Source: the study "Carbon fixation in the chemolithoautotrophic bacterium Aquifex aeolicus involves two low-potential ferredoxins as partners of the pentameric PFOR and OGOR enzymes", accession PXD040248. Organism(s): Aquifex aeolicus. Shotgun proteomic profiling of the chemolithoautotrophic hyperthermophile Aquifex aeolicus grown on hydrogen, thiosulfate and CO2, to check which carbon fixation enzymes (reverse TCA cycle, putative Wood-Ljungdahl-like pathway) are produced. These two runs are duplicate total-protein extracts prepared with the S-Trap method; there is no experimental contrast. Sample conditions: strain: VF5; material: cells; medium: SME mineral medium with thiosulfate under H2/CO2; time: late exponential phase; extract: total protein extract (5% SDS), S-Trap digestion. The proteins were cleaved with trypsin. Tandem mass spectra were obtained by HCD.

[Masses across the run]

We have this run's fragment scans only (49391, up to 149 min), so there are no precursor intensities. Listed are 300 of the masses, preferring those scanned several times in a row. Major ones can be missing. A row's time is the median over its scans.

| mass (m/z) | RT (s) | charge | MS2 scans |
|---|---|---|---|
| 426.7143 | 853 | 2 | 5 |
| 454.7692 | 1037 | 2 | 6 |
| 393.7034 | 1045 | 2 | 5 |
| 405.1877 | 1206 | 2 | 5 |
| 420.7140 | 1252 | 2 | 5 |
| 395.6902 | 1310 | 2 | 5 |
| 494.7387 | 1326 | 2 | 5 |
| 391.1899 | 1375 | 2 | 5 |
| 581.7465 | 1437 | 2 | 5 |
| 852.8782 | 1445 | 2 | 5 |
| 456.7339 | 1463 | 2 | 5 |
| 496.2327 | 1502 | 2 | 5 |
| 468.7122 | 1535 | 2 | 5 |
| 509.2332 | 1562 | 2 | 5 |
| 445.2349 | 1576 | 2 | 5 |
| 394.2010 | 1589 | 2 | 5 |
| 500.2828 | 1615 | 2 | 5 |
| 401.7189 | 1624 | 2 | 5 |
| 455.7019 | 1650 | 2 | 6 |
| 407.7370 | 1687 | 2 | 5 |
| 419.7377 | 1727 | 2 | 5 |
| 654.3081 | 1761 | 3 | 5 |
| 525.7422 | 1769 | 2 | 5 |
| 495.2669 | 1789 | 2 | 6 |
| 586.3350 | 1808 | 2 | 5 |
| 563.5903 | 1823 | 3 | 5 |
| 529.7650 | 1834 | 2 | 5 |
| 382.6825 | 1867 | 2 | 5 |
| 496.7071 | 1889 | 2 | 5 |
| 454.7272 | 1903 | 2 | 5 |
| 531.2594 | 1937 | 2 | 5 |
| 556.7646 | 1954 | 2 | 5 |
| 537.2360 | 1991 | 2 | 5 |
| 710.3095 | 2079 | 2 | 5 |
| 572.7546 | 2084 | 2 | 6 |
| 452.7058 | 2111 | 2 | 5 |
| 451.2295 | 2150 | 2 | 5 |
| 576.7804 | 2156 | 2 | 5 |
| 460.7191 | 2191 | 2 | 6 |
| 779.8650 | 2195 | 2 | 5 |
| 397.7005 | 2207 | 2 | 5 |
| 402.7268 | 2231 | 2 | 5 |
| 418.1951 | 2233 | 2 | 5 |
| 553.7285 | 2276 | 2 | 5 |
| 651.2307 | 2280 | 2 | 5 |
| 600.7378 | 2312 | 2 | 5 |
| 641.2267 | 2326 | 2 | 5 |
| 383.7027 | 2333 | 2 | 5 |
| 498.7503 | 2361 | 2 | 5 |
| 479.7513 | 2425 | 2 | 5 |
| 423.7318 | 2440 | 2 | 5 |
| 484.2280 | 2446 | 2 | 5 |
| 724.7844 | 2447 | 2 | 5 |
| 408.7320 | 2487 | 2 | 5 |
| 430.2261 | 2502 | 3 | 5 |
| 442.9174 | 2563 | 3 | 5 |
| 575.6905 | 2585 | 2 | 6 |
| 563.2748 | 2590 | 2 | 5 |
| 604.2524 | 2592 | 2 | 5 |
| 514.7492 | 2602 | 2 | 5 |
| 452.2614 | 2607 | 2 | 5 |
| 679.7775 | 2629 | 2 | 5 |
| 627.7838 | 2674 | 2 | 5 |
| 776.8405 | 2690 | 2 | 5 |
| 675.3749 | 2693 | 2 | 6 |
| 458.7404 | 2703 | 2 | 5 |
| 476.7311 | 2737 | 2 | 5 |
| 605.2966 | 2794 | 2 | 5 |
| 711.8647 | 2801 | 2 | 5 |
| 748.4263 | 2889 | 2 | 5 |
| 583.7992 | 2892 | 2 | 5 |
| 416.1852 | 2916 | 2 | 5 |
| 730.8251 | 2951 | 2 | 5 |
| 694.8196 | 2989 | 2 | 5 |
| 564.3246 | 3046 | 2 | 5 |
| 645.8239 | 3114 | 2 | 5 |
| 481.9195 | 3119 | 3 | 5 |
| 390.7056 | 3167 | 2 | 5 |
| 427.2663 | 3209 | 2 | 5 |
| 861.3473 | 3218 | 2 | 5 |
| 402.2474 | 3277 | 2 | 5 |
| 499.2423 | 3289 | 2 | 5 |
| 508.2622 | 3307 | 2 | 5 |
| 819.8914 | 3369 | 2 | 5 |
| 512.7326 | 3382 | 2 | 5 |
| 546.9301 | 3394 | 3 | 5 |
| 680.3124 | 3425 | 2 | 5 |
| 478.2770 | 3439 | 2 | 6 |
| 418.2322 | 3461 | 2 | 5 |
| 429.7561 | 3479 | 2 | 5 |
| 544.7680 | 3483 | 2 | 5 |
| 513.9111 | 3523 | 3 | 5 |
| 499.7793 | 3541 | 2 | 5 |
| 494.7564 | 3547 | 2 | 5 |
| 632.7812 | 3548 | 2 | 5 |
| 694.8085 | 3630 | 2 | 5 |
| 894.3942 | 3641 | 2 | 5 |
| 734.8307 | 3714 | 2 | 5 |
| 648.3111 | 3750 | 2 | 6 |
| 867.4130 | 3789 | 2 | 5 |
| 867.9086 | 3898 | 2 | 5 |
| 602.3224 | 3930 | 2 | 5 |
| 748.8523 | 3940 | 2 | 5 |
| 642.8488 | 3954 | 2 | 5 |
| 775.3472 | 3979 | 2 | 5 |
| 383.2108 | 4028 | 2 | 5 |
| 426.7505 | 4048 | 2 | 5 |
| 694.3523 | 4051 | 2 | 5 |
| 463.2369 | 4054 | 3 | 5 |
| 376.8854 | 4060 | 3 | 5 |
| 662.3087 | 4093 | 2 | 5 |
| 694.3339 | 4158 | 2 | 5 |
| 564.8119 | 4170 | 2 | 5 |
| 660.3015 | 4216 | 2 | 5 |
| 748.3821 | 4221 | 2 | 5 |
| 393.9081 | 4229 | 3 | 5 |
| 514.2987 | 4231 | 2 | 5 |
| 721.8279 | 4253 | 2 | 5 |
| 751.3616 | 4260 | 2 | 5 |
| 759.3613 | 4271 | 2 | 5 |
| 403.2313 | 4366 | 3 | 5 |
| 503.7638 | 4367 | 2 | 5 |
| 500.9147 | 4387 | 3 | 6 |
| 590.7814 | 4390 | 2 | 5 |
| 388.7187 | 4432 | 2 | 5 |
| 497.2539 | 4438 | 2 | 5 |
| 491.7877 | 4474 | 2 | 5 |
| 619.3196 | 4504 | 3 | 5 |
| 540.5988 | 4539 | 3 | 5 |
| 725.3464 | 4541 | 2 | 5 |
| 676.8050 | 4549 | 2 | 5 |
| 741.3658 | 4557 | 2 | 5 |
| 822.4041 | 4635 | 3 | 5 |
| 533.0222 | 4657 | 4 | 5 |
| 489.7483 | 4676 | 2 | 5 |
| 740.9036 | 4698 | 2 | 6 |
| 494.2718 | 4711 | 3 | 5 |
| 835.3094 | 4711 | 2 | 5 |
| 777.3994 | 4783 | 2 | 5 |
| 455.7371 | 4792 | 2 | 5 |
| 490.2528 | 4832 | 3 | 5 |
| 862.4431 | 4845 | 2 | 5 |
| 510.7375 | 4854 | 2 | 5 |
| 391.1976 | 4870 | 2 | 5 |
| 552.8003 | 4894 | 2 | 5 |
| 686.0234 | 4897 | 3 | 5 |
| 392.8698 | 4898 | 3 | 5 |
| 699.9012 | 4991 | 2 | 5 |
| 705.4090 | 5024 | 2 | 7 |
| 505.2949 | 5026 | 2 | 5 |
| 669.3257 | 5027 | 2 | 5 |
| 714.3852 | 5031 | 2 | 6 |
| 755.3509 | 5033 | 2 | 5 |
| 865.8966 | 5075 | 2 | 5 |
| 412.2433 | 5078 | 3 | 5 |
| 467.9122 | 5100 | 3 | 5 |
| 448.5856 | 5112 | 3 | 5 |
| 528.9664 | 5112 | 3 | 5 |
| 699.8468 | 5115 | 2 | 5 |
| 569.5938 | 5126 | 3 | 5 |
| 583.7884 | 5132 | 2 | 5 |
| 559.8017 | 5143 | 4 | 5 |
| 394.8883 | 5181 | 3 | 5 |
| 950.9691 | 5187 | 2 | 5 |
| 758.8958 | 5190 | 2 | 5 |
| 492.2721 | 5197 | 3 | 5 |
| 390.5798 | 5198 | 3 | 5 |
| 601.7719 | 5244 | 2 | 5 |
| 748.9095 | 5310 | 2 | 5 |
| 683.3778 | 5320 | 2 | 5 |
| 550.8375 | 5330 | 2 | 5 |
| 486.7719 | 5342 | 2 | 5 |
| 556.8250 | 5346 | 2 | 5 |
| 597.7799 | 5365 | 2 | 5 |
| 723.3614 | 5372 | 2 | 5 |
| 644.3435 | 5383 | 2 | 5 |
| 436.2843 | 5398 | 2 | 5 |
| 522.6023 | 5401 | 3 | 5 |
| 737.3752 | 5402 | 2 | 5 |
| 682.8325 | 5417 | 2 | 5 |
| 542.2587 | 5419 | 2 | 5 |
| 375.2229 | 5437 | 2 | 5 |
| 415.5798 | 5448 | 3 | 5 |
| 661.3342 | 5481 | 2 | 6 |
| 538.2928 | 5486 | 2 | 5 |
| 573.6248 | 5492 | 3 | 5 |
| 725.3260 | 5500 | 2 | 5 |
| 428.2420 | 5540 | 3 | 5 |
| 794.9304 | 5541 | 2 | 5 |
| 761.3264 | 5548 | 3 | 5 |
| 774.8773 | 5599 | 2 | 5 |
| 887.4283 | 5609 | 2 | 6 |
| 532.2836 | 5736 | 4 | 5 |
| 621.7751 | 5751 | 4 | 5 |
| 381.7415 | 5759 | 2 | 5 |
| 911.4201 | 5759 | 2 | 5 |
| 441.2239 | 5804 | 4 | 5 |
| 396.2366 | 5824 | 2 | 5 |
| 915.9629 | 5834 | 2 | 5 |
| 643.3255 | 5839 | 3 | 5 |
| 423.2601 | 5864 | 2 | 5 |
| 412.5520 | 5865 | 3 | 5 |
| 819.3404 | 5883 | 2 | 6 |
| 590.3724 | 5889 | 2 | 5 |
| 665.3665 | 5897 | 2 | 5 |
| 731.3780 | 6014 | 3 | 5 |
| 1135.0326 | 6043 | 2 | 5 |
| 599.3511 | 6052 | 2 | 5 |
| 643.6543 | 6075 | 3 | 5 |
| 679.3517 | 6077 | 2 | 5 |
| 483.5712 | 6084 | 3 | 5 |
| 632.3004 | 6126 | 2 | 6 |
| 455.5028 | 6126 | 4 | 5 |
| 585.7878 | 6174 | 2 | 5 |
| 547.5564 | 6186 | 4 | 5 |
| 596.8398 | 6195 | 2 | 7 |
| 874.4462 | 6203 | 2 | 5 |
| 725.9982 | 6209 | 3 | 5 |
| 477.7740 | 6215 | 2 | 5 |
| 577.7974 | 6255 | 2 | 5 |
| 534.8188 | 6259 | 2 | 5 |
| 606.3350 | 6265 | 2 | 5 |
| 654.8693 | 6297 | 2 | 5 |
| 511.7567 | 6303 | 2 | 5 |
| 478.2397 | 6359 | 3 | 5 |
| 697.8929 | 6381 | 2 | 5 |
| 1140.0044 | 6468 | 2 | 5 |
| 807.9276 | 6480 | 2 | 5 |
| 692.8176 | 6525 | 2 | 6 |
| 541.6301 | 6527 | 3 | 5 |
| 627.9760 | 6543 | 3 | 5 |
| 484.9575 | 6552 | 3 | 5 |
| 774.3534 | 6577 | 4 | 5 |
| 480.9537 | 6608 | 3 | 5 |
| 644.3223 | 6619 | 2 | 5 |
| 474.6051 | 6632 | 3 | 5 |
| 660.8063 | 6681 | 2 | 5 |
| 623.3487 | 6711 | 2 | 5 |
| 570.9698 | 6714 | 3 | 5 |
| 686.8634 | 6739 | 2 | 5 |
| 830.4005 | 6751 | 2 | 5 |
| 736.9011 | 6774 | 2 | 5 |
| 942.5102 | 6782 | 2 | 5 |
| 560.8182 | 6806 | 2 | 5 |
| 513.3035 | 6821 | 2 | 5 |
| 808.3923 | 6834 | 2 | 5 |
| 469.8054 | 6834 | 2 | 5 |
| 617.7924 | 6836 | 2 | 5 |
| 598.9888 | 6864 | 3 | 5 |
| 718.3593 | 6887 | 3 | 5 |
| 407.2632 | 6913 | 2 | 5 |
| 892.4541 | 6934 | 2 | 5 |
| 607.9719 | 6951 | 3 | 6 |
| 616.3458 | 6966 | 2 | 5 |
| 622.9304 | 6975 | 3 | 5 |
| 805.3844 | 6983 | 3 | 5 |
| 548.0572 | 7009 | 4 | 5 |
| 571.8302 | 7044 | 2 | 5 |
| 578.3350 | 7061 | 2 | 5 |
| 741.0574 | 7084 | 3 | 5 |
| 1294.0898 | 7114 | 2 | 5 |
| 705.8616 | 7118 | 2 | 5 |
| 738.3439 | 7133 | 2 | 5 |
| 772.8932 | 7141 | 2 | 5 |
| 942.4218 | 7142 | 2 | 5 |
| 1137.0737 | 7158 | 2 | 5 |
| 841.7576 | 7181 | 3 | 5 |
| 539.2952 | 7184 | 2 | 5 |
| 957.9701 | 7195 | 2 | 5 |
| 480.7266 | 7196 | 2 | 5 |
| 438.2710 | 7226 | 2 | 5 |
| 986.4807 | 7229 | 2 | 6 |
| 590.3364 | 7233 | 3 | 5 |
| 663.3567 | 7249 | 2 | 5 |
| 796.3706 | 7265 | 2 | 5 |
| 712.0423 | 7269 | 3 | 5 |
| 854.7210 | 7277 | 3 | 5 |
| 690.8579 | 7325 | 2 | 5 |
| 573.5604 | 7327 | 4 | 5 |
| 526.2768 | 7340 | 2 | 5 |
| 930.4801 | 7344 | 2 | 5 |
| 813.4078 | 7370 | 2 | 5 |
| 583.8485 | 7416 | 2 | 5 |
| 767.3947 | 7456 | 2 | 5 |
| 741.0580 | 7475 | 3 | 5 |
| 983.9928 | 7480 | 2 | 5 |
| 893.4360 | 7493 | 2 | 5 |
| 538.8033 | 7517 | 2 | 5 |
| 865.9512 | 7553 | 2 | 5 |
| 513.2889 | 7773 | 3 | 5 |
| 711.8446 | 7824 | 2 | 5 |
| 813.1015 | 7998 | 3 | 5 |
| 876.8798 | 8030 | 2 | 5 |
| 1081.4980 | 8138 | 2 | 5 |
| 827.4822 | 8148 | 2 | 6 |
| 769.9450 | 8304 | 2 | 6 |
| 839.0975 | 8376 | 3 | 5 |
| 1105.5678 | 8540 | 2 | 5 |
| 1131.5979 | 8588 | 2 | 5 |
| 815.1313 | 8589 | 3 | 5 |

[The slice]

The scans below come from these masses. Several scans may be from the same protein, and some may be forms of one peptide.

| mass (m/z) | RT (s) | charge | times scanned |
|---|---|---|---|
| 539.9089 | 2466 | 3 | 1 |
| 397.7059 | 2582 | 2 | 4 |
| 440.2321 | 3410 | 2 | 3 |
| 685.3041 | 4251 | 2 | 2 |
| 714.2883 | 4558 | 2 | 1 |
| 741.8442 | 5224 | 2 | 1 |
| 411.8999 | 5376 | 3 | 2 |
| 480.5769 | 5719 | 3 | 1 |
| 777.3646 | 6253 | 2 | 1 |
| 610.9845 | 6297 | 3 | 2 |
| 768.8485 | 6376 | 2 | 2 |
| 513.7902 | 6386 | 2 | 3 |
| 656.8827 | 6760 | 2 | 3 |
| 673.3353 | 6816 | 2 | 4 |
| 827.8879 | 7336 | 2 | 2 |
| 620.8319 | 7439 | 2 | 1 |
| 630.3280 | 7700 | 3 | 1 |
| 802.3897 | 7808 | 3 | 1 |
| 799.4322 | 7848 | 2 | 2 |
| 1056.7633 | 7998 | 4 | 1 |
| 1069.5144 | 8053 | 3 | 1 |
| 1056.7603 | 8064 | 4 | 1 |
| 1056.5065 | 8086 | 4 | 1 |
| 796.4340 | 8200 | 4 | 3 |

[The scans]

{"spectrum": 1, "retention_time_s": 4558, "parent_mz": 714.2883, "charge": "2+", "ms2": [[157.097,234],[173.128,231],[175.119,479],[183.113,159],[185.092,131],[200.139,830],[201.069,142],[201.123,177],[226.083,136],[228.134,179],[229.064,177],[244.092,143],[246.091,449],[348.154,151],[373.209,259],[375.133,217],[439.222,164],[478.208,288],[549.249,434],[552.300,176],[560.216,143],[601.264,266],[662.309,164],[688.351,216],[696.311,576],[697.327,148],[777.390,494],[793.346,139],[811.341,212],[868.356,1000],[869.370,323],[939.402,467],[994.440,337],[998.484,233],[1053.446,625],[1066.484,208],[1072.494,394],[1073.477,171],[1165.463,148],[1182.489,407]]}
Annotated peaks: [(868.36, "y8"), (1053.45, "y10"), (696.31, "y6"), (175.12, "y1"), (939.40, "y9"), (246.09, "b2"), (549.25, "y5"), (1182.49, "y11"), (478.21, "y4"), (375.13, "b3"), (811.34, "y7"), (229.06, "b2-NH3"), (1165.46, "y11-NH3"), (560.22, "b5"), (244.09, "int. NE"), (226.08, "int. NE-H2O")]
Interpretation: MNENAGDFAGMDR
Conf.: 99%
Source protein: Valine--tRNA ligase (valS, O67411)

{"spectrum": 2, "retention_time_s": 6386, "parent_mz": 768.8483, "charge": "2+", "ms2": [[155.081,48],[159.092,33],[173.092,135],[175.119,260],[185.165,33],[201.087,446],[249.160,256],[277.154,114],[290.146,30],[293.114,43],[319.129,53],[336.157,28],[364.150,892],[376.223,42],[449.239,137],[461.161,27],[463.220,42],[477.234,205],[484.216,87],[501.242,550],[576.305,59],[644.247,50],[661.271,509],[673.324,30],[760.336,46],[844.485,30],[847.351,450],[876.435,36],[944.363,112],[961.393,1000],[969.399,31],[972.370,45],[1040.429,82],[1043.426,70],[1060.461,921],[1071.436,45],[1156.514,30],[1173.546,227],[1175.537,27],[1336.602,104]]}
Annotated peaks: [(961.39, "y7"), (1060.46, "y8"), (364.15, "b3"), (501.24, "y4"), (661.27, "y5"), (847.35, "y6"), (201.09, "b2"), (175.12, "y1"), (249.16, "int. YI-CO"), (1173.55, "y9"), (477.23, "b4"), (449.24, "a4"), (173.09, "a2"), (277.15, "int. YI"), (944.36, "y7-NH3"), (1336.60, "y10"), (484.22, "y4-NH3"), (1043.43, "y8-NH3"), (576.31, "b5"), (644.25, "y5-NH3"), (760.34, "precursor-NH3 2+"), (293.11, "int. EY"), (376.22, "int. YIV"), (159.09, "immonium W"), (1156.51, "y9-NH3"), (673.32, "b6-NH3"), (290.15, "y2"), (336.16, "a3"), (461.16, "int. NWC(cam)")]
Interpretation: AEYIVNWC(cam)PNDR
Conf.: 99%
Source protein: Valine--tRNA ligase (valS, O67411)

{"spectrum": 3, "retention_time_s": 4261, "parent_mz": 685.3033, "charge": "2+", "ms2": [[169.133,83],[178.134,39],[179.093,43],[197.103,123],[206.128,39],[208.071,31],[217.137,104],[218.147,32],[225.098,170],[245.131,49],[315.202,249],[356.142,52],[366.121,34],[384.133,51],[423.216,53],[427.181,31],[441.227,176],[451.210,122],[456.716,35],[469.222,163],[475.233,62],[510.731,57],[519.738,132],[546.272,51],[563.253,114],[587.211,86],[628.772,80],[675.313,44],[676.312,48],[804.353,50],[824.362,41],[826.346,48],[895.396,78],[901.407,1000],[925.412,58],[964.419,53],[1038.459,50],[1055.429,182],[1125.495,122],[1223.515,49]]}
Annotated peaks: [(925.41, "y7"), (1223.52, "b10"), (676.31, "precursor-H2O 2+"), (826.35, "y6"), (427.18, "b4-H2O")]
Interpretation: SDLEVEYEEEK
Conf.: 70%
Source protein: Valine--tRNA ligase (valS, O67411), if the peptide is right

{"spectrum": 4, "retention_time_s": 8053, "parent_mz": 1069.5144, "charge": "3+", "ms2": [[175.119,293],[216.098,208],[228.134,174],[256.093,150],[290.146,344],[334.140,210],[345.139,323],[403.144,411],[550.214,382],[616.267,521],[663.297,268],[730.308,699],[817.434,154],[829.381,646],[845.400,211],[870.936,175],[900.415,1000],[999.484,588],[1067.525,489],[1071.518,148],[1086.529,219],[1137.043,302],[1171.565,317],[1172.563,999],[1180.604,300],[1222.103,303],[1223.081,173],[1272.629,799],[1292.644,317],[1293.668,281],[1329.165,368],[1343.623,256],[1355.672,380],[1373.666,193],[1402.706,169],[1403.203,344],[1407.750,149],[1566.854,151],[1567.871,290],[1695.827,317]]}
Annotated peaks: [(900.42, "y8"), (1172.56, "y22 2+"), (1272.63, "y24 2+"), (730.31, "y6"), (829.38, "y7"), (999.48, "y9"), (616.27, "y5"), (403.14, "b4"), (550.21, "b5"), (1329.17, "y25 2+"), (290.15, "y2"), (1403.20, "y26 2+ 13C"), (345.14, "int. GDTA"), (1171.57, "y11"), (1292.64, "b12"), (1222.10, "y23 2+"), (1137.04, "y21 2+"), (175.12, "y1"), (663.30, "b6"), (1343.62, "y13"), (1086.53, "y20 2+"), (845.40, "b8-H2O"), (334.14, "int. GEF"), (1402.71, "y26 2+"), (256.09, "b3-H2O")]
Interpretation: DTGEFITVATTRPETMLGDTAVAVNPNDDR
Conf.: 99%
Source protein: Valine--tRNA ligase (valS, O67411)

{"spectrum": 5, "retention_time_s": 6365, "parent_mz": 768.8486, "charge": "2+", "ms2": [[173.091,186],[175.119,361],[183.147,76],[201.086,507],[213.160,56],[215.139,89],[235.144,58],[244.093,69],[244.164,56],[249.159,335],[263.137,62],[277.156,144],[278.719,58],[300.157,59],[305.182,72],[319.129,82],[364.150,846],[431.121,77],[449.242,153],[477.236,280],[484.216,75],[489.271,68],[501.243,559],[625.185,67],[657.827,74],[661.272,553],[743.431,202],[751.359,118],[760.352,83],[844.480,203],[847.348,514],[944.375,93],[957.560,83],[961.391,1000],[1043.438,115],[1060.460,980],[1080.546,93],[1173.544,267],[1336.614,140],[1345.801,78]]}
Same precursor as scan 2 and at about the same time. The peaks in common include scan 2's y1, y4, y5, y6, y7, y8, y9 and y10.
Annotated peaks: [(961.39, "y7"), (1060.46, "y8"), (364.15, "b3"), (501.24, "y4"), (661.27, "y5"), (847.35, "y6"), (201.09, "b2"), (175.12, "y1"), (249.16, "int. YI-CO"), (477.24, "b4"), (1173.54, "y9"), (173.09, "a2"), (449.24, "a4"), (277.16, "int. YI"), (1336.61, "y10"), (1043.44, "y8-NH3"), (944.38, "y7-NH3"), (484.22, "y4-NH3"), (213.16, "int. IV")]
Interpretation: AEYIVNWC(cam)PNDR
Conf.: 99%
Source protein: Valine--tRNA ligase (valS, O67411)

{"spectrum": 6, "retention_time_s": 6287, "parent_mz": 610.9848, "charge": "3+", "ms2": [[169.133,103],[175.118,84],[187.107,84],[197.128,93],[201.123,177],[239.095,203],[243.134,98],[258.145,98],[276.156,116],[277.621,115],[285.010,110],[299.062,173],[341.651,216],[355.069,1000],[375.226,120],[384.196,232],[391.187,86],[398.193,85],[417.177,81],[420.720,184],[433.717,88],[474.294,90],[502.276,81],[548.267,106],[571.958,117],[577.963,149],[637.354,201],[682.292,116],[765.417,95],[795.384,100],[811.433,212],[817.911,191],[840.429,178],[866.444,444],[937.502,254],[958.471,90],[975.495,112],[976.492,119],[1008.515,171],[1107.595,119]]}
Annotated peaks: [(866.44, "y16 2+"), (937.50, "y8"), (637.35, "y5"), (817.91, "y15 2+"), (577.96, "y16 3+"), (375.23, "y3"), (1107.60, "y10"), (276.16, "y2"), (169.13, "a2"), (258.15, "y2-H2O"), (765.42, "y6"), (197.13, "b2"), (474.29, "y4"), (391.19, "b8 2+"), (417.18, "int. PGFD")]
Interpretation: VPGFDHAGIATQYVVEK
Conf.: 99%
Source protein: Valine--tRNA ligase (valS, O67411)

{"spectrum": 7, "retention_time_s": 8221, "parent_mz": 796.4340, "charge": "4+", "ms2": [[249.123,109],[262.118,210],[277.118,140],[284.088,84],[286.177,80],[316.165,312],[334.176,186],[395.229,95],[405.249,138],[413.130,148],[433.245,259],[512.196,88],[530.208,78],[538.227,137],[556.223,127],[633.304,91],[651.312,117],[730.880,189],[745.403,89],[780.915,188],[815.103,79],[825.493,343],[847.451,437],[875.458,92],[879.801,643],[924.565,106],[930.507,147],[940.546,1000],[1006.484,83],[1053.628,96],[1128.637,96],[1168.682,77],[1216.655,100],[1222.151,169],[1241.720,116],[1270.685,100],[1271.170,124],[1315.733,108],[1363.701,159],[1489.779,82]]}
Annotated peaks: [(879.80, "y25 3+"), (847.45, "y24 3+"), (316.17, "b3-H2O"), (433.25, "b4"), (334.18, "b3"), (1222.15, "y23 2+"), (405.25, "a4"), (1241.72, "y11"), (1270.69, "y24 2+"), (1128.64, "y10"), (745.40, "y14-NH3 2+"), (286.18, "int. SVV"), (815.10, "y23 3+")]
Interpretation: FSVVIPPPNVTGSLHMGHALNATLQDVIVR
Conf.: 60%
Source protein: Valine--tRNA ligase (valS, O67411), if the peptide is right

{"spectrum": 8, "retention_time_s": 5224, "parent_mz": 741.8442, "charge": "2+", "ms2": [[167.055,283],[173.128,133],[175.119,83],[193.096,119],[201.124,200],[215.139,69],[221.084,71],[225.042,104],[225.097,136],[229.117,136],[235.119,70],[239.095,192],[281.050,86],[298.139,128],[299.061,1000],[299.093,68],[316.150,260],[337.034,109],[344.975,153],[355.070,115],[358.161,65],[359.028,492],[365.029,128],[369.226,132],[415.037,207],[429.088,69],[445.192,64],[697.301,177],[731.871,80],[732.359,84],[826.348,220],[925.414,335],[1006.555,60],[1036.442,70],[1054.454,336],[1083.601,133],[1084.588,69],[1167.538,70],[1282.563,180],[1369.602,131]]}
Annotated peaks: [(1054.45, "y8"), (925.41, "y7"), (316.15, "b3"), (826.35, "y6"), (201.12, "b2"), (1282.56, "y10"), (697.30, "y5"), (173.13, "a2"), (1369.60, "y11"), (298.14, "b3-H2O"), (1167.54, "y9"), (1036.44, "y8-H2O"), (358.16, "int. DLE"), (445.19, "int. SDLE")]
Interpretation: LSDLEVEYEEEK
Conf.: 99%
Source protein: Valine--tRNA ligase (valS, O67411)

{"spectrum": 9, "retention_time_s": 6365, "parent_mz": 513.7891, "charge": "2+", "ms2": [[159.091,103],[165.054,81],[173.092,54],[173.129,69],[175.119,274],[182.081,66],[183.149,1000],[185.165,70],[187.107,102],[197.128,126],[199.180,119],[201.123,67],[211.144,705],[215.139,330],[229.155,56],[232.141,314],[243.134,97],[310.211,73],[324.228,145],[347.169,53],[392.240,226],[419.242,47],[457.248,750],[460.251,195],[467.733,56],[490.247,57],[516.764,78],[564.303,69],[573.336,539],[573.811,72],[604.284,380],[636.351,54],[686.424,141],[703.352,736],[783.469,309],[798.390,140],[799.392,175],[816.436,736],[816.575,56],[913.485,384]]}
Annotated peaks: [(183.15, "a2"), (457.25, "y7 2+"), (703.35, "y5"), (816.44, "y6"), (211.14, "b2"), (913.49, "y7"), (604.28, "y4"), (175.12, "y1"), (324.23, "b3"), (159.09, "immonium W"), (310.21, "int. PLV")]
Interpretation: LPLVNWER
Conf.: 99%
Source protein: Valine--tRNA ligase (valS, O67411)

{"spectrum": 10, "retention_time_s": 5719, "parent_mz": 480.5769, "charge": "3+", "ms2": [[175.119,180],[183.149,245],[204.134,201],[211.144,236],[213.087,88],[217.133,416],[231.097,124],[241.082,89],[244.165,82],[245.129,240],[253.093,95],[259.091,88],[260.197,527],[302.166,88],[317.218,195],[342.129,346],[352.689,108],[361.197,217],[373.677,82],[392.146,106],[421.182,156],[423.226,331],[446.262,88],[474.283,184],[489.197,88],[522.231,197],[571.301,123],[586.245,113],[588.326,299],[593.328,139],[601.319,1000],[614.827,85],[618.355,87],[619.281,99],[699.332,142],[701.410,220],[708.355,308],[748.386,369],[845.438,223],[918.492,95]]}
Annotated peaks: [(708.36, "y6"), (204.13, "y2"), (522.23, "b5"), (317.22, "y3"), (593.33, "y5"), (619.28, "b6"), (918.49, "y8"), (446.26, "y4")]
Interpretation: TPAHDPLDFEIGK
Conf.: 99%
Source protein: Valine--tRNA ligase (valS, O67411)

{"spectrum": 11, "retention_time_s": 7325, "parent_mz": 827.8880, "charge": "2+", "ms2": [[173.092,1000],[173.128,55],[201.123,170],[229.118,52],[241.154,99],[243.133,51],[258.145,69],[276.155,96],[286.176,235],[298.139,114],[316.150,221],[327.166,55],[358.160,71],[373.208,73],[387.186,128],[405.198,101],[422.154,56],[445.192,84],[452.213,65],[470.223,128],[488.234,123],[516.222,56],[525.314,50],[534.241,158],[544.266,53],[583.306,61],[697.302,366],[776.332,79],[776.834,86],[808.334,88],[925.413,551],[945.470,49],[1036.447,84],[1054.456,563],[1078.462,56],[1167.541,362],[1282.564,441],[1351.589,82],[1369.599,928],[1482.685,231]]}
Against scan 8, the neutral mass is about 172.09 Da heavier. Recurring here: that scan's y5, y7, y8, y9, y10 and y11. Moved by the same mass: that scan's b2 to 373.21 (b4 here), b3 to 488.23 (b5 here).
Annotated peaks: [(173.09, "b2"), (1369.60, "y11"), (1054.46, "y8"), (925.41, "y7"), (1282.56, "y10"), (697.30, "y5"), (1167.54, "y9"), (286.18, "b3"), (1482.69, "y12"), (316.15, "int. LSD"), (201.12, "int. LS"), (534.24, "y4"), (387.19, "y3-H2O"), (470.22, "b5-H2O"), (488.23, "b5"), (298.14, "int. LSD-H2O"), (405.20, "y3"), (276.16, "y2"), (808.33, "y6-H2O"), (1036.45, "y8-H2O"), (445.19, "int. SDLE"), (1351.59, "y11-H2O"), (373.21, "b4"), (358.16, "int. DLE"), (258.15, "y2-H2O"), (583.31, "b6-H2O"), (422.15, "int. EYE"), (173.13, "int. LS-CO"), (229.12, "int. DL"), (243.13, "int. LE")]
Interpretation: TALSDLEVEYEEEK
Conf.: 99%
Source protein: Valine--tRNA ligase (valS, O67411)

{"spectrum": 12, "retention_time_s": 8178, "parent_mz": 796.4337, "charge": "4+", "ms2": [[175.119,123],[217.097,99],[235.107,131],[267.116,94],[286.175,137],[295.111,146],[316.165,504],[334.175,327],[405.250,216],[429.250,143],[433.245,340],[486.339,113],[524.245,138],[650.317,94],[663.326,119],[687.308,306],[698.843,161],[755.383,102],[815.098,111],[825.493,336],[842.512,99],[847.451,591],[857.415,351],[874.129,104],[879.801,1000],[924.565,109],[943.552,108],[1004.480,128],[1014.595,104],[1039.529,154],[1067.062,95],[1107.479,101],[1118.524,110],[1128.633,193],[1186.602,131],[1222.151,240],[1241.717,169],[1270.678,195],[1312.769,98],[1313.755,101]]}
Annotated peaks: [(879.80, "y25 3+"), (847.45, "y24 3+"), (316.17, "b3-H2O"), (433.25, "b4"), (825.49, "y7-NH3"), (334.18, "b3"), (1222.15, "y23 2+"), (405.25, "a4"), (1270.68, "y24 2+"), (1128.63, "y10"), (1241.72, "y11"), (286.18, "int. SVV"), (235.11, "b2"), (175.12, "y1"), (486.34, "y4"), (815.10, "y23 3+"), (943.55, "y8"), (1014.60, "y9"), (842.51, "y7"), (217.10, "b2-H2O"), (1312.77, "y12"), (1067.06, "y20 2+")]
Interpretation: FSVVIPPPNVTGSLHMGHALNATLQDVIVR
Conf.: 99%
Source protein: Valine--tRNA ligase (valS, O67411)

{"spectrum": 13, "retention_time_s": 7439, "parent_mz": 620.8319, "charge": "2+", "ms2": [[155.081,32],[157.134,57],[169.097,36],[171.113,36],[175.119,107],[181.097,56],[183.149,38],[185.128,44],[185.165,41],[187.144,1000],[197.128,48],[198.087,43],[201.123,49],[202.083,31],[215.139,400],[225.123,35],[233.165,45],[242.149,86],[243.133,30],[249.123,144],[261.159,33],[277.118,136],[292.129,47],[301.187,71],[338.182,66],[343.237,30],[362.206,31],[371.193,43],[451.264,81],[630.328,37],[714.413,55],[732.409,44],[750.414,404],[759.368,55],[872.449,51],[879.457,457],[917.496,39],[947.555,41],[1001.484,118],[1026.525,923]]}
Annotated peaks: [(187.14, "a2"), (1026.53, "y8"), (879.46, "y7"), (750.41, "y6"), (215.14, "b2"), (249.12, "int. FE-CO"), (277.12, "int. FE"), (175.12, "y1"), (451.26, "y3"), (338.18, "y2"), (197.13, "b2-H2O"), (233.17, "int. LF-CO"), (732.41, "y6-H2O"), (171.11, "int. GL"), (261.16, "int. LF"), (362.21, "b3")]
Interpretation: TLFEEGLIYR
Conf.: 99%
Source protein: Valine--tRNA ligase (valS, O67411)

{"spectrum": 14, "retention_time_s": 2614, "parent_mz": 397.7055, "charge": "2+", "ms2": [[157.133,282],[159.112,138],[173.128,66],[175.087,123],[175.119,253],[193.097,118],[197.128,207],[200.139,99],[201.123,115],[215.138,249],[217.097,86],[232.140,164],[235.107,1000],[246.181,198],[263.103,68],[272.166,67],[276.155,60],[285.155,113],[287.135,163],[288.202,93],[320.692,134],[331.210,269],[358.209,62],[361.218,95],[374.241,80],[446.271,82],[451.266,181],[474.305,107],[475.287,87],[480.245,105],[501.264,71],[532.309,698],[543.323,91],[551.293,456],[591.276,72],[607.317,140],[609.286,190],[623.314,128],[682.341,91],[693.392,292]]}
Annotated peaks: [(235.11, "a2"), (532.31, "y6"), (246.18, "y2"), (287.14, "int. GTGA"), (475.29, "y5"), (374.24, "y4"), (263.10, "b2")]
Interpretation: DFGTGAVK
Conf.: 98%
Source protein: Valine--tRNA ligase (valS, O67411)

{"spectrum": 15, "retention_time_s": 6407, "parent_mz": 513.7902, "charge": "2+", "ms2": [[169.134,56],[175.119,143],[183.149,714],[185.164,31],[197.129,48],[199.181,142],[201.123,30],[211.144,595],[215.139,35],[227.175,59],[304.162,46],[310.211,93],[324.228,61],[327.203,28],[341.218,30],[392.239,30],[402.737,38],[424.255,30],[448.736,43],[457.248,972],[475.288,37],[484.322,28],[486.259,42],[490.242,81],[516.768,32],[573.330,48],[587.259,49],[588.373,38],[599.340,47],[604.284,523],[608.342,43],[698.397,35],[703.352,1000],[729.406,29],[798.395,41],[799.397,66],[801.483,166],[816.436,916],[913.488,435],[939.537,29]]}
The same precursor as scan 9. The peaks in common include that scan's b2, b3, y1, y4, y5, y6, y7 and y7 2+.
Annotated peaks: [(703.35, "y5"), (457.25, "y7 2+"), (816.44, "y6"), (183.15, "a2"), (211.14, "b2"), (604.28, "y4"), (913.49, "y7"), (175.12, "y1"), (310.21, "int. PLV"), (490.24, "y3"), (324.23, "b3"), (587.26, "y4-NH3"), (304.16, "y2"), (448.74, "y7-NH3 2+"), (424.26, "int. PLVN"), (327.20, "int. LVN")]
Interpretation: LPLVNWER
Conf.: 99%
Source protein: Valine--tRNA ligase (valS, O67411)

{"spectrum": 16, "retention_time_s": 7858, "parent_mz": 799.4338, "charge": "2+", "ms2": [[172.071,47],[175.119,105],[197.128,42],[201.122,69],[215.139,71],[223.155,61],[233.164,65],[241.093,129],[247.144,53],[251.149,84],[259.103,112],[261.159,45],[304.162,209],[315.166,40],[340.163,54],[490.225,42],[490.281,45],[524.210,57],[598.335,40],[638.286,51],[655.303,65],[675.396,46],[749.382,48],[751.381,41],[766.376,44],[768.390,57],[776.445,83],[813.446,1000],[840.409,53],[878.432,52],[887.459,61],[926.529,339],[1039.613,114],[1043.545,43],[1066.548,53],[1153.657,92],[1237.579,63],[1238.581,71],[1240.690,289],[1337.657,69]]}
Annotated peaks: [(813.45, "y7"), (926.53, "y8"), (1240.69, "y11"), (304.16, "y2"), (241.09, "b3-H2O"), (1039.61, "y9"), (259.10, "b3"), (175.12, "y1"), (1153.66, "y10"), (655.30, "b7-NH3"), (768.39, "b8-NH3"), (340.16, "b4-H2O"), (172.07, "b2"), (490.23, "y4"), (315.17, "int. SNL")]
Interpretation: GNSVSNLIPIIADER
Conf.: 99%
Source protein: Valine--tRNA ligase (valS, O67411)

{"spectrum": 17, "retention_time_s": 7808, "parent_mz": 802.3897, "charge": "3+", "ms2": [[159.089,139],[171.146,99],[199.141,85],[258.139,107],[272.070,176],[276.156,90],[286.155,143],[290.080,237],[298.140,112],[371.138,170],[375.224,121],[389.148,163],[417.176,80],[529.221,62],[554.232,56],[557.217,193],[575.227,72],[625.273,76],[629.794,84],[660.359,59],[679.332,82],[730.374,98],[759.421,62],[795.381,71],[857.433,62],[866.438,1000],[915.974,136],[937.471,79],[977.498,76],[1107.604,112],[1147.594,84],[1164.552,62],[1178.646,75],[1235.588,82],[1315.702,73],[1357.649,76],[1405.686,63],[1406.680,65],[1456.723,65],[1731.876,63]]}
Relative to scan 6, this peptide measures about 574.21 Da heavier. The peaks in common include that scan's y2, y3, y10 and y16 2+.
Annotated peaks: [(866.44, "y16 2+"), (290.08, "b2"), (557.22, "b4-H2O"), (272.07, "b2-H2O"), (371.14, "b3-H2O"), (389.15, "b3"), (286.16, "int. VW"), (915.97, "y17 2+"), (375.22, "y3"), (1107.60, "y10"), (276.16, "y2"), (417.18, "int. PGFD"), (625.27, "int. PGFDHA"), (1178.65, "y11"), (1315.70, "y12"), (575.23, "b4"), (1731.88, "y16"), (857.43, "y16-H2O 2+"), (554.23, "int. PGFDH")]
Interpretation: EC(cam)VWVPGFDHAGIATQYVVEK
Conf.: 90%
Source protein: Valine--tRNA ligase (valS, O67411)

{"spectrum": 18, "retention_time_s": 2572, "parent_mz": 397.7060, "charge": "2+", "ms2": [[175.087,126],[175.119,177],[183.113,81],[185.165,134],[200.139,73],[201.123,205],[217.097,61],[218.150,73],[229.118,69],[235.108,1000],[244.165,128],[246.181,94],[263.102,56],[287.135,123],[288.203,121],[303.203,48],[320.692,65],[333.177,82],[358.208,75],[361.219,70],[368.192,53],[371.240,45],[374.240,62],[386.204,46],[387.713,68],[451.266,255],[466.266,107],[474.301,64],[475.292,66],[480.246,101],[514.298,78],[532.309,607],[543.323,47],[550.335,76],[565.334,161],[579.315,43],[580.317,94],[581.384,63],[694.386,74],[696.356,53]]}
Same precursor as scan 14. The peaks in common include that scan's b2, y2, y4, y5 and y6.
Annotated peaks: [(235.11, "a2"), (532.31, "y6"), (287.14, "int. GTGA"), (246.18, "y2"), (514.30, "y6-H2O"), (475.29, "y5"), (374.24, "y4"), (263.10, "b2")]
Interpretation: DFGTGAVK
Conf.: 98%
Source protein: Valine--tRNA ligase (valS, O67411)

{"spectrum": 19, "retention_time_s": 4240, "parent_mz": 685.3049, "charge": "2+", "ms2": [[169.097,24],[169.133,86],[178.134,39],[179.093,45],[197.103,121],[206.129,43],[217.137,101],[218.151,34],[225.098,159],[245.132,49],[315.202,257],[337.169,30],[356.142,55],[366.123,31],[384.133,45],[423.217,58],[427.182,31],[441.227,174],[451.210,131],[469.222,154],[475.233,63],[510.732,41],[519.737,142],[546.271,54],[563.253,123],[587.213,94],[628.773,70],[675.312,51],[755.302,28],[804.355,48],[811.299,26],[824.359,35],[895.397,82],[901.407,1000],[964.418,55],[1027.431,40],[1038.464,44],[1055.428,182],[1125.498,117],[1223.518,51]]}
Annotated peaks: [(1223.52, "b10"), (427.18, "b4-H2O")]
Interpretation: SDLEVEYEEEK
Conf.: 35%
Source protein: Valine--tRNA ligase (valS, O67411), if the peptide is right

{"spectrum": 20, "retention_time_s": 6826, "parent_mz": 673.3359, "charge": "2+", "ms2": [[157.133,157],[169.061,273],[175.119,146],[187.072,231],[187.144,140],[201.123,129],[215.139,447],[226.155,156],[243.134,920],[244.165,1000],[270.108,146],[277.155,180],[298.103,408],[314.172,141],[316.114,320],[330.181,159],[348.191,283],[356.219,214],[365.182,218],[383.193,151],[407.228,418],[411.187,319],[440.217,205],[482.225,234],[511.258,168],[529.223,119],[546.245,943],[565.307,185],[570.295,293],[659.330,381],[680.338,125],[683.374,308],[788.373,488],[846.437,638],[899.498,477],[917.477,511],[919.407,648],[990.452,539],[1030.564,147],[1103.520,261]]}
Annotated peaks: [(244.17, "y2"), (846.44, "y6"), (917.48, "y7"), (407.23, "y3"), (298.10, "b3-H2O"), (316.11, "b3"), (411.19, "b4-H2O"), (683.37, "y5"), (570.30, "y4"), (348.19, "int. LAY"), (169.06, "b2-H2O"), (482.23, "b5-H2O"), (187.07, "b2"), (440.22, "int. YIY"), (511.26, "int. AYIY"), (226.16, "y2-H2O"), (1030.56, "y8"), (314.17, "int. ELA")]
Interpretation: EGELAYIYYPK
Conf.: 99%
Source protein: Valine--tRNA ligase (valS, O67411)

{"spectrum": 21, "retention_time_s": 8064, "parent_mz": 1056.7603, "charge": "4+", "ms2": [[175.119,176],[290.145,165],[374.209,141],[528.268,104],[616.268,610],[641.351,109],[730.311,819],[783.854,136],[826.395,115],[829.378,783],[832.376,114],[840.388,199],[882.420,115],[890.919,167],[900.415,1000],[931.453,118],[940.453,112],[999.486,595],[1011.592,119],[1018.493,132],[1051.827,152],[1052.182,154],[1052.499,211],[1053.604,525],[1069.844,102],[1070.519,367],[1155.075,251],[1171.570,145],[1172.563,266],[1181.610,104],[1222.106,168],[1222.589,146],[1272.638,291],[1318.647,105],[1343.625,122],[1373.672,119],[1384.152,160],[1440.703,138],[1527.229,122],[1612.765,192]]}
Annotated peaks: [(900.42, "y8"), (730.31, "y6"), (829.38, "y7"), (616.27, "y5"), (999.49, "y9"), (1070.52, "y10"), (1272.64, "y24 2+"), (1172.56, "y22 2+"), (1155.08, "b21 2+"), (1052.50, "y10-H2O"), (840.39, "b15 2+"), (1612.77, "b30 2+"), (175.12, "y1"), (1222.11, "y23 2+"), (890.92, "b16 2+"), (290.15, "y2"), (1384.15, "b25 2+"), (1051.83, "b29 3+"), (1171.57, "y11"), (374.21, "b3"), (1440.70, "b26 2+"), (783.85, "b14 2+"), (1343.63, "y13"), (931.45, "b17-H2O 2+"), (882.42, "y8-H2O"), (832.38, "b7"), (940.45, "b17 2+"), (1318.65, "b24 2+")]
Interpretation: YPIVDEN(deam)GKDTGEFITVATTRPETMLGDTAVAVNPNDDR with an M+1 precursor
Conf.: 90%
Source protein: Valine--tRNA ligase (valS, O67411)

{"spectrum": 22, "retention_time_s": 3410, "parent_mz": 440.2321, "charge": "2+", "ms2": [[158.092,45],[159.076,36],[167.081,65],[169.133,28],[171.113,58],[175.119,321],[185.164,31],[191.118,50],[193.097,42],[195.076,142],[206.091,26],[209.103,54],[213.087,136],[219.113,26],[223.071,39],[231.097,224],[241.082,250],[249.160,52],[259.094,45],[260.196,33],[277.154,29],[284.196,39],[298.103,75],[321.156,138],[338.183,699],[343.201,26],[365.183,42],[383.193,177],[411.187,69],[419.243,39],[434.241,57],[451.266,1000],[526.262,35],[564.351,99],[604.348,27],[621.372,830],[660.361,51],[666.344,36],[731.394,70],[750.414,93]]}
Against scan 13, the neutral mass is about 361.20 Da lighter. Shared peaks include that scan's y1, y2, y3 and y6.
Annotated peaks: [(451.27, "y3"), (621.37, "y5"), (338.18, "y2"), (175.12, "y1"), (241.08, "b2-H2O"), (231.10, "a2"), (321.16, "y2-NH3"), (564.35, "y4"), (750.41, "y6"), (298.10, "b3-H2O"), (411.19, "b4-H2O"), (171.11, "int. GL"), (434.24, "y3-NH3"), (249.16, "int. IY-CO"), (259.09, "b2"), (158.09, "y1-NH3"), (284.20, "int. GLI"), (277.15, "int. IY"), (604.35, "y5-NH3")]
Interpretation: EEGLIYR
Conf.: 99%
Source protein: Valine--tRNA ligase (valS, O67411)

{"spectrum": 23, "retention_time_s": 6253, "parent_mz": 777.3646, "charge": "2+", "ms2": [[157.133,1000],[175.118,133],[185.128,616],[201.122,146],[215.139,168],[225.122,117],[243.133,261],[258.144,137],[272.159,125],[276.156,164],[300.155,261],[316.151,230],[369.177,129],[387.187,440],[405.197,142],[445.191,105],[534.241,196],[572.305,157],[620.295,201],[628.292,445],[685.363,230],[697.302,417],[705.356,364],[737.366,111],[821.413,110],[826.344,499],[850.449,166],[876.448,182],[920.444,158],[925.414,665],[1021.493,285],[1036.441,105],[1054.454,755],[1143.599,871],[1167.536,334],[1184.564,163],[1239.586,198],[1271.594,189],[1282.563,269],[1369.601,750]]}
Against scan 8, the neutral mass is about 71.04 Da heavier. The peaks in common include scan 8's y5, y6, y7, y8, y9, y10 and y11. Moved by the same mass: scan 8's b2 to 272.16 (b3 here), b3 to 387.19 (b4 here).
Annotated peaks: [(157.13, "a2"), (1054.45, "y8"), (1369.60, "y11"), (925.41, "y7"), (185.13, "b2"), (826.34, "y6"), (387.19, "b4"), (697.30, "y5"), (1167.54, "y9"), (1282.56, "y10"), (243.13, "int. LE"), (316.15, "int. LSD"), (534.24, "y4"), (215.14, "int. LE-CO"), (276.16, "y2"), (201.12, "int. LS"), (405.20, "y3"), (258.14, "y2-H2O"), (369.18, "b4-H2O"), (272.16, "b3"), (225.12, "int. LE-H2O"), (1036.44, "y8-H2O"), (445.19, "int. SDLE")]
Interpretation: ALSDLEVEYEEEK
Conf.: 99%
Source protein: Valine--tRNA ligase (valS, O67411)

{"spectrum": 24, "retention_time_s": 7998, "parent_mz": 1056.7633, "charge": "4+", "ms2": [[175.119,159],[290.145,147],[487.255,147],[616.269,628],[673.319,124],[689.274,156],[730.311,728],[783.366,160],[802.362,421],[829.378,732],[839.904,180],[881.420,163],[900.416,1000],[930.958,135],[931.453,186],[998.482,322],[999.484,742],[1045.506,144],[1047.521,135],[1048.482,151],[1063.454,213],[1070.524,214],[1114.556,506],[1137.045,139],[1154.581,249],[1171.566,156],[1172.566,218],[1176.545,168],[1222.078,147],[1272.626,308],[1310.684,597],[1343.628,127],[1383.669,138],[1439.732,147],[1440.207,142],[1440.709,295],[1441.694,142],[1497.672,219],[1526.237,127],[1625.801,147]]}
Annotated peaks: [(900.42, "y8"), (999.48, "y9"), (829.38, "y7"), (730.31, "y6"), (616.27, "y5"), (1272.63, "y24 2+"), (1440.71, "b26 2+ 13C"), (1154.58, "b21 2+"), (1172.57, "y22 2+"), (1070.52, "y10"), (931.45, "b17-NH3 2+"), (839.90, "b15 2+"), (881.42, "b16-H2O 2+"), (783.37, "b14 2+"), (175.12, "y1"), (1171.57, "y11"), (290.15, "y2"), (1440.21, "b26 2+"), (1137.05, "y21 2+"), (1383.67, "b25 2+"), (930.96, "b17-H2O 2+"), (1526.24, "b28 2+"), (1343.63, "y13")]
Interpretation: YPIVDENGKDTGEFITVATTRPETMLGDTAVAVNPNDDR with an M+2 precursor
Conf.: 90%
Source protein: Valine--tRNA ligase (valS, O67411)

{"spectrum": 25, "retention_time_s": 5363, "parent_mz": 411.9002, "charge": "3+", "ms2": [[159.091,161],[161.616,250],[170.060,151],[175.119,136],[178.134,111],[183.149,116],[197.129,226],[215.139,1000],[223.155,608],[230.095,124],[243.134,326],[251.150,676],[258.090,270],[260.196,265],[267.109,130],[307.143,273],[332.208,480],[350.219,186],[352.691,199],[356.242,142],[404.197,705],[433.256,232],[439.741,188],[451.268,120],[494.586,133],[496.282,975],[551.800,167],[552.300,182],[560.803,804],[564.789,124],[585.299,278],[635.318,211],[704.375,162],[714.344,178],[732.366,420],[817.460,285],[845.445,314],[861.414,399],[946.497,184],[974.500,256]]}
Annotated peaks: [(215.14, "a2"), (496.28, "y8 2+"), (560.80, "y9 2+"), (243.13, "b2"), (260.20, "y2"), (974.50, "b8"), (439.74, "y7 2+"), (946.50, "a8"), (552.30, "y9-H2O 2+ 13C"), (551.80, "y9-H2O 2+")]
Interpretation: LELGREEFLK
Conf.: 90%
Source protein: Valine--tRNA ligase (valS, O67411)

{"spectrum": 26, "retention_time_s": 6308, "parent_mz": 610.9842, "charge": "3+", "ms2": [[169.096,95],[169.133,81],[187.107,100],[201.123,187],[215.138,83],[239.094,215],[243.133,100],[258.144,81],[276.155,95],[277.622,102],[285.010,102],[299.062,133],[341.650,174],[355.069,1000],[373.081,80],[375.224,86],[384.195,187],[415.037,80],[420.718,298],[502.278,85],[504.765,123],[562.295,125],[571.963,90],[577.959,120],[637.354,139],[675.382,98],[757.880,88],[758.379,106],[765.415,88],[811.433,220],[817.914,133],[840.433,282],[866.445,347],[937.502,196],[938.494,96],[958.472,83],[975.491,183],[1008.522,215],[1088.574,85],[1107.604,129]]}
Same precursor as scan 6 and at about the same time. The peaks in common include that scan's y2, y3, y5, y6, y8, y10, y15 2+ and y16 3+.
Annotated peaks: [(937.50, "y8"), (637.35, "y5"), (817.91, "y15 2+"), (1107.60, "y10"), (577.96, "y16 3+"), (276.16, "y2"), (765.42, "y6"), (375.22, "y3"), (169.13, "a2"), (258.14, "y2-H2O")]
Interpretation: VPGFDHAGIATQYVVEK
Conf.: 99%
Source protein: Valine--tRNA ligase (valS, O67411)

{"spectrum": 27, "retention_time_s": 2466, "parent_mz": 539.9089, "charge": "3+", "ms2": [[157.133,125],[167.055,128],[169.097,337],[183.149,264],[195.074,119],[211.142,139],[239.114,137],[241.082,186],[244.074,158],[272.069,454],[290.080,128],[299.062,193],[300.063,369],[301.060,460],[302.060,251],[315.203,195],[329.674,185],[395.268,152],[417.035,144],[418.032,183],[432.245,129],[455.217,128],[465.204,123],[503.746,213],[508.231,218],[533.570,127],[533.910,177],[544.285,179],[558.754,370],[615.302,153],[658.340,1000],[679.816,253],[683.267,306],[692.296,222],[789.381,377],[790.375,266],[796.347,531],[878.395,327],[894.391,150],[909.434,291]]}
Annotated peaks: [(558.75, "y9 2+"), (878.40, "y7"), (679.82, "y11 2+"), (692.30, "y5"), (508.23, "y8 2+"), (241.08, "b2-H2O"), (615.30, "y10 2+"), (533.57, "precursor-H2O 3+")]
Interpretation: EEEITHSVGHC(cam)YR with an M+1 precursor
Conf.: 99%
Source protein: Valine--tRNA ligase (valS, O67411)

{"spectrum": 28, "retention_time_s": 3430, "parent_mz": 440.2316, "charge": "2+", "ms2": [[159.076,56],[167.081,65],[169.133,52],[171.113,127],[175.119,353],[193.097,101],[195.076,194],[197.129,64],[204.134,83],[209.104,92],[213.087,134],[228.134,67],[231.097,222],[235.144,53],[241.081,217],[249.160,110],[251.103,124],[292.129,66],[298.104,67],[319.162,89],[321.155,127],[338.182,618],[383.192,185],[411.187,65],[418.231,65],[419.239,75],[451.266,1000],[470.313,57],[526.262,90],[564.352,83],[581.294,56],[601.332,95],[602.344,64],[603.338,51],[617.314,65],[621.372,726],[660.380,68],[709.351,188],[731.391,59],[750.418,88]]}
The same precursor as scan 22 and at about the same time. The peaks in common include that scan's y1, y2, y3, y4, y5 and y6.
Annotated peaks: [(451.27, "y3"), (621.37, "y5"), (338.18, "y2"), (175.12, "y1"), (231.10, "a2"), (241.08, "b2-H2O"), (171.11, "int. GL"), (321.16, "y2-NH3"), (750.42, "y6"), (564.35, "y4"), (298.10, "b3-H2O"), (411.19, "b4-H2O")]
Interpretation: EEGLIYR
Conf.: 99%
Source protein: Valine--tRNA ligase (valS, O67411)

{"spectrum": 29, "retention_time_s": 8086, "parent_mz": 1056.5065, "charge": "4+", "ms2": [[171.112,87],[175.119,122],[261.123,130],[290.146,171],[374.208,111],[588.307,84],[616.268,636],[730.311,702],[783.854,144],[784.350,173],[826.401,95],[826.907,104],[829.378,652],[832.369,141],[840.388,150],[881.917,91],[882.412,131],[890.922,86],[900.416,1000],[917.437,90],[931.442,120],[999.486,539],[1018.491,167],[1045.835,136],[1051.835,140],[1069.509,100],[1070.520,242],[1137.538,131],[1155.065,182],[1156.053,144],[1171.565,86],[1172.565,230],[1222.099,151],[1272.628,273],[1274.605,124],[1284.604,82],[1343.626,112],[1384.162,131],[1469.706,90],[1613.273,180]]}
Relative to scan 4, the neutral mass is about 1016.48 Da heavier. Recurring here: that scan's y7, y8, y9, y11, y13, y22 2+, y23 2+ and y24 2+.
Annotated peaks: [(900.42, "y8"), (730.31, "y6"), (829.38, "y7"), (616.27, "y5"), (999.49, "y9"), (1272.63, "y24 2+"), (1070.52, "y10"), (1172.57, "y22 2+"), (1155.07, "b21 2+"), (784.35, "b14 2+ 13C"), (290.15, "y2"), (1222.10, "y23 2+"), (840.39, "b15 2+"), (783.85, "b14 2+"), (832.37, "b7"), (1051.84, "b29 3+"), (882.41, "y8-H2O"), (1384.16, "b25 2+"), (261.12, "b2"), (175.12, "y1"), (931.44, "b17-H2O 2+"), (1343.63, "y13"), (374.21, "b3"), (1069.51, "y30 3+"), (881.92, "b16-H2O 2+"), (171.11, "int. VA"), (890.92, "b16 2+"), (1171.57, "y11"), (588.31, "b5")]
Interpretation: YPIVDEN(deam)GKDTGEFITVATTRPETMLGDTAVAVNPNDDR
Conf.: 90%
Source protein: Valine--tRNA ligase (valS, O67411)

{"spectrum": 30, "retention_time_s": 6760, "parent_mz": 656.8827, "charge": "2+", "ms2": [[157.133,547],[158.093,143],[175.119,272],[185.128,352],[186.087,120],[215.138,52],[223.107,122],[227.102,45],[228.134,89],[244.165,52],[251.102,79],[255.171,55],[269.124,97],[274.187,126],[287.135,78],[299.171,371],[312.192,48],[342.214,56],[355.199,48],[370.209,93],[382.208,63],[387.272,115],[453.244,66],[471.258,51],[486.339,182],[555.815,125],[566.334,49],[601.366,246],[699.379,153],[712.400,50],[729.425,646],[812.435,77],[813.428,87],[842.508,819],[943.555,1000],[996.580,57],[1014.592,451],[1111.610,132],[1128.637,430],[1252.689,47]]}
Relative to scan 12, this peptide measures about 1869.95 Da lighter. Recurring here: scan 12's y1, y4, y7, y8, y9 and y10.
Annotated peaks: [(943.56, "y8"), (842.51, "y7"), (729.43, "y6"), (157.13, "a2"), (1014.59, "y9"), (1128.64, "y10"), (299.17, "b3"), (185.13, "b2"), (175.12, "y1"), (601.37, "y5"), (486.34, "y4"), (158.09, "y1-NH3"), (1111.61, "y10-NH3"), (274.19, "y2"), (555.82, "y10-H2O 2+"), (186.09, "int. NA"), (387.27, "y3"), (269.12, "int. NAT-H2O"), (370.21, "b4"), (228.13, "int. LN"), (287.14, "int. NAT"), (453.24, "b5-H2O"), (996.58, "y9-H2O"), (342.21, "a4"), (215.14, "int. TL"), (471.26, "b5"), (712.40, "b7"), (566.33, "b6-H2O")]
Interpretation: ALNATLQDVIVR
Conf.: 99%
Source protein: Valine--tRNA ligase (valS, O67411)

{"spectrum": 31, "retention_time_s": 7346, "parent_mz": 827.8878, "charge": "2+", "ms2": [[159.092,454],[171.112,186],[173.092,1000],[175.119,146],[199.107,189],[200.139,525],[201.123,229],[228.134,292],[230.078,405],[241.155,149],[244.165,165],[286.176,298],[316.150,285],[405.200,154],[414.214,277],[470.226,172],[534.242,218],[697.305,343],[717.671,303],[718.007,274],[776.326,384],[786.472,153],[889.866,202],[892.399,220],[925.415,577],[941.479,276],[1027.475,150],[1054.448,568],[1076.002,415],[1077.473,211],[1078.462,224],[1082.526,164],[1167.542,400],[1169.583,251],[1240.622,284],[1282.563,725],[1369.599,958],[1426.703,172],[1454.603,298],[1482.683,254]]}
The same precursor as scan 11 and at about the same time. Recurring here: that scan's y4, y5, y7, y8, y9, y10, y11 and y12.
Annotated peaks: [(173.09, "b2"), (1369.60, "y11"), (1282.56, "y10"), (925.42, "y7"), (1054.45, "y8"), (1167.54, "y9"), (697.31, "y5"), (286.18, "b3"), (316.15, "int. LSD"), (1482.68, "y12"), (201.12, "int. LS"), (534.24, "y4"), (470.23, "b5-H2O"), (405.20, "y3")]
Interpretation: TALSDLEVEYEEEK
Conf.: 99%
Source protein: Valine--tRNA ligase (valS, O67411)

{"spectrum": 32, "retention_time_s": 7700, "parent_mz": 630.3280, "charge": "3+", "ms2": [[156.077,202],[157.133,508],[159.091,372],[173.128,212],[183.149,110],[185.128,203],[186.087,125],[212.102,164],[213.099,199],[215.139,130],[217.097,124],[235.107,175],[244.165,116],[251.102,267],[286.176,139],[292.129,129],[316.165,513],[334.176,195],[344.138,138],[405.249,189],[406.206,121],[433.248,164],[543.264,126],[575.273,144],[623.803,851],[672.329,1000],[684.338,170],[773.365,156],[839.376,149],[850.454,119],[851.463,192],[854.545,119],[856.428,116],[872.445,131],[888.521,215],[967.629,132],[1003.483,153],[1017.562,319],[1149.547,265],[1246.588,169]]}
Compared with scan 12, the neutral mass is about 1293.74 Da lighter. Shared peaks include scan 12's b2, b3 and b4. Shifted by that mass, divided by the ion's charge: scan 12's y23 2+ to 575.27 (y11 2+ here), y24 2+ to 623.80 (y12 2+ here).
Annotated peaks: [(672.33, "y13 2+"), (623.80, "y12 2+"), (316.17, "b3-H2O"), (1149.55, "y11"), (156.08, "y1"), (213.10, "y2"), (334.18, "b3"), (405.25, "a4"), (235.11, "b2"), (1246.59, "y12"), (433.25, "b4"), (212.10, "int. PN"), (839.38, "y8"), (575.27, "y11 2+"), (286.18, "int. SVV"), (344.14, "y3"), (217.10, "b2-H2O"), (406.21, "int. PPPN")]
Interpretation: FSVVIPPPNVTGSLHMGH
Conf.: 99%
Source protein: Valine--tRNA ligase (valS, O67411)

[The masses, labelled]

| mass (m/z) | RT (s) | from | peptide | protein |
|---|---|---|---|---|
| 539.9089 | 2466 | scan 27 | EEEITHSVGHC(cam)YR with an M+1 precursor | valS |
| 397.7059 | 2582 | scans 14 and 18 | DFGTGAVK | valS |
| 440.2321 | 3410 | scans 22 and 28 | EEGLIYR | valS |
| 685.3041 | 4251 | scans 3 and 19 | SDLEVEYEEEK (uncertain) | valS, if the peptide is right |
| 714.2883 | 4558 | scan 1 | MNENAGDFAGMDR | valS |
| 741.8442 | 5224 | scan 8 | LSDLEVEYEEEK | valS |
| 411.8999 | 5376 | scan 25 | LELGREEFLK | valS |
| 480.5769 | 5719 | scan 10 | TPAHDPLDFEIGK | valS |
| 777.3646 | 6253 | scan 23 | ALSDLEVEYEEEK | valS |
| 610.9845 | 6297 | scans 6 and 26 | VPGFDHAGIATQYVVEK | valS |
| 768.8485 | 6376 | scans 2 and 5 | AEYIVNWC(cam)PNDR | valS |
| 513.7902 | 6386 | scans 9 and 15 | LPLVNWER | valS |
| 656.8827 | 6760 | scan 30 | ALNATLQDVIVR | valS |
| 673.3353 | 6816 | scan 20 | EGELAYIYYPK | valS |
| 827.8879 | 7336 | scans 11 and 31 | TALSDLEVEYEEEK | valS |
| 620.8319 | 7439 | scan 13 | TLFEEGLIYR | valS |
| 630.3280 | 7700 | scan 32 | FSVVIPPPNVTGSLHMGH | valS |
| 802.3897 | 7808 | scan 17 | EC(cam)VWVPGFDHAGIATQYVVEK | valS |
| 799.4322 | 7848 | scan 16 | GNSVSNLIPIIADER | valS |
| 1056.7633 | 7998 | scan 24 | YPIVDENGKDTGEFITVATTRPETMLGDTAVAVNPNDDR with an M+2 precursor | valS |
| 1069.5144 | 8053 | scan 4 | DTGEFITVATTRPETMLGDTAVAVNPNDDR | valS |
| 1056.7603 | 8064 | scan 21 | YPIVDEN(deam)GKDTGEFITVATTRPETMLGDTAVAVNPNDDR with an M+1 precursor | valS |
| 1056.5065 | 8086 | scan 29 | YPIVDEN(deam)GKDTGEFITVATTRPETMLGDTAVAVNPNDDR | valS |
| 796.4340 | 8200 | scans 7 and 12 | FSVVIPPPNVTGSLHMGHALNATLQDVIVR | valS |

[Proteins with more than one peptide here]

- Scans 1, 2, 4, 5, 6, 8, 9, 10, 11, 12, 13, 14, 15, 16, 17, 18, 20, 21, 22, 23, 24, 25, 26, 27, 28, 29, 30, 31 and 32: 21 peptides of Valine--tRNA ligase (valS, O67411). These scans cover residues 36-65, 73-93, 103-112, 159-194, 202-240, 251-258, 263-277, 281-288, 290-302, 318-330, 350-362 and 444-454 of its 1165 residues. Scans 3, 7 and 19 may belong here too.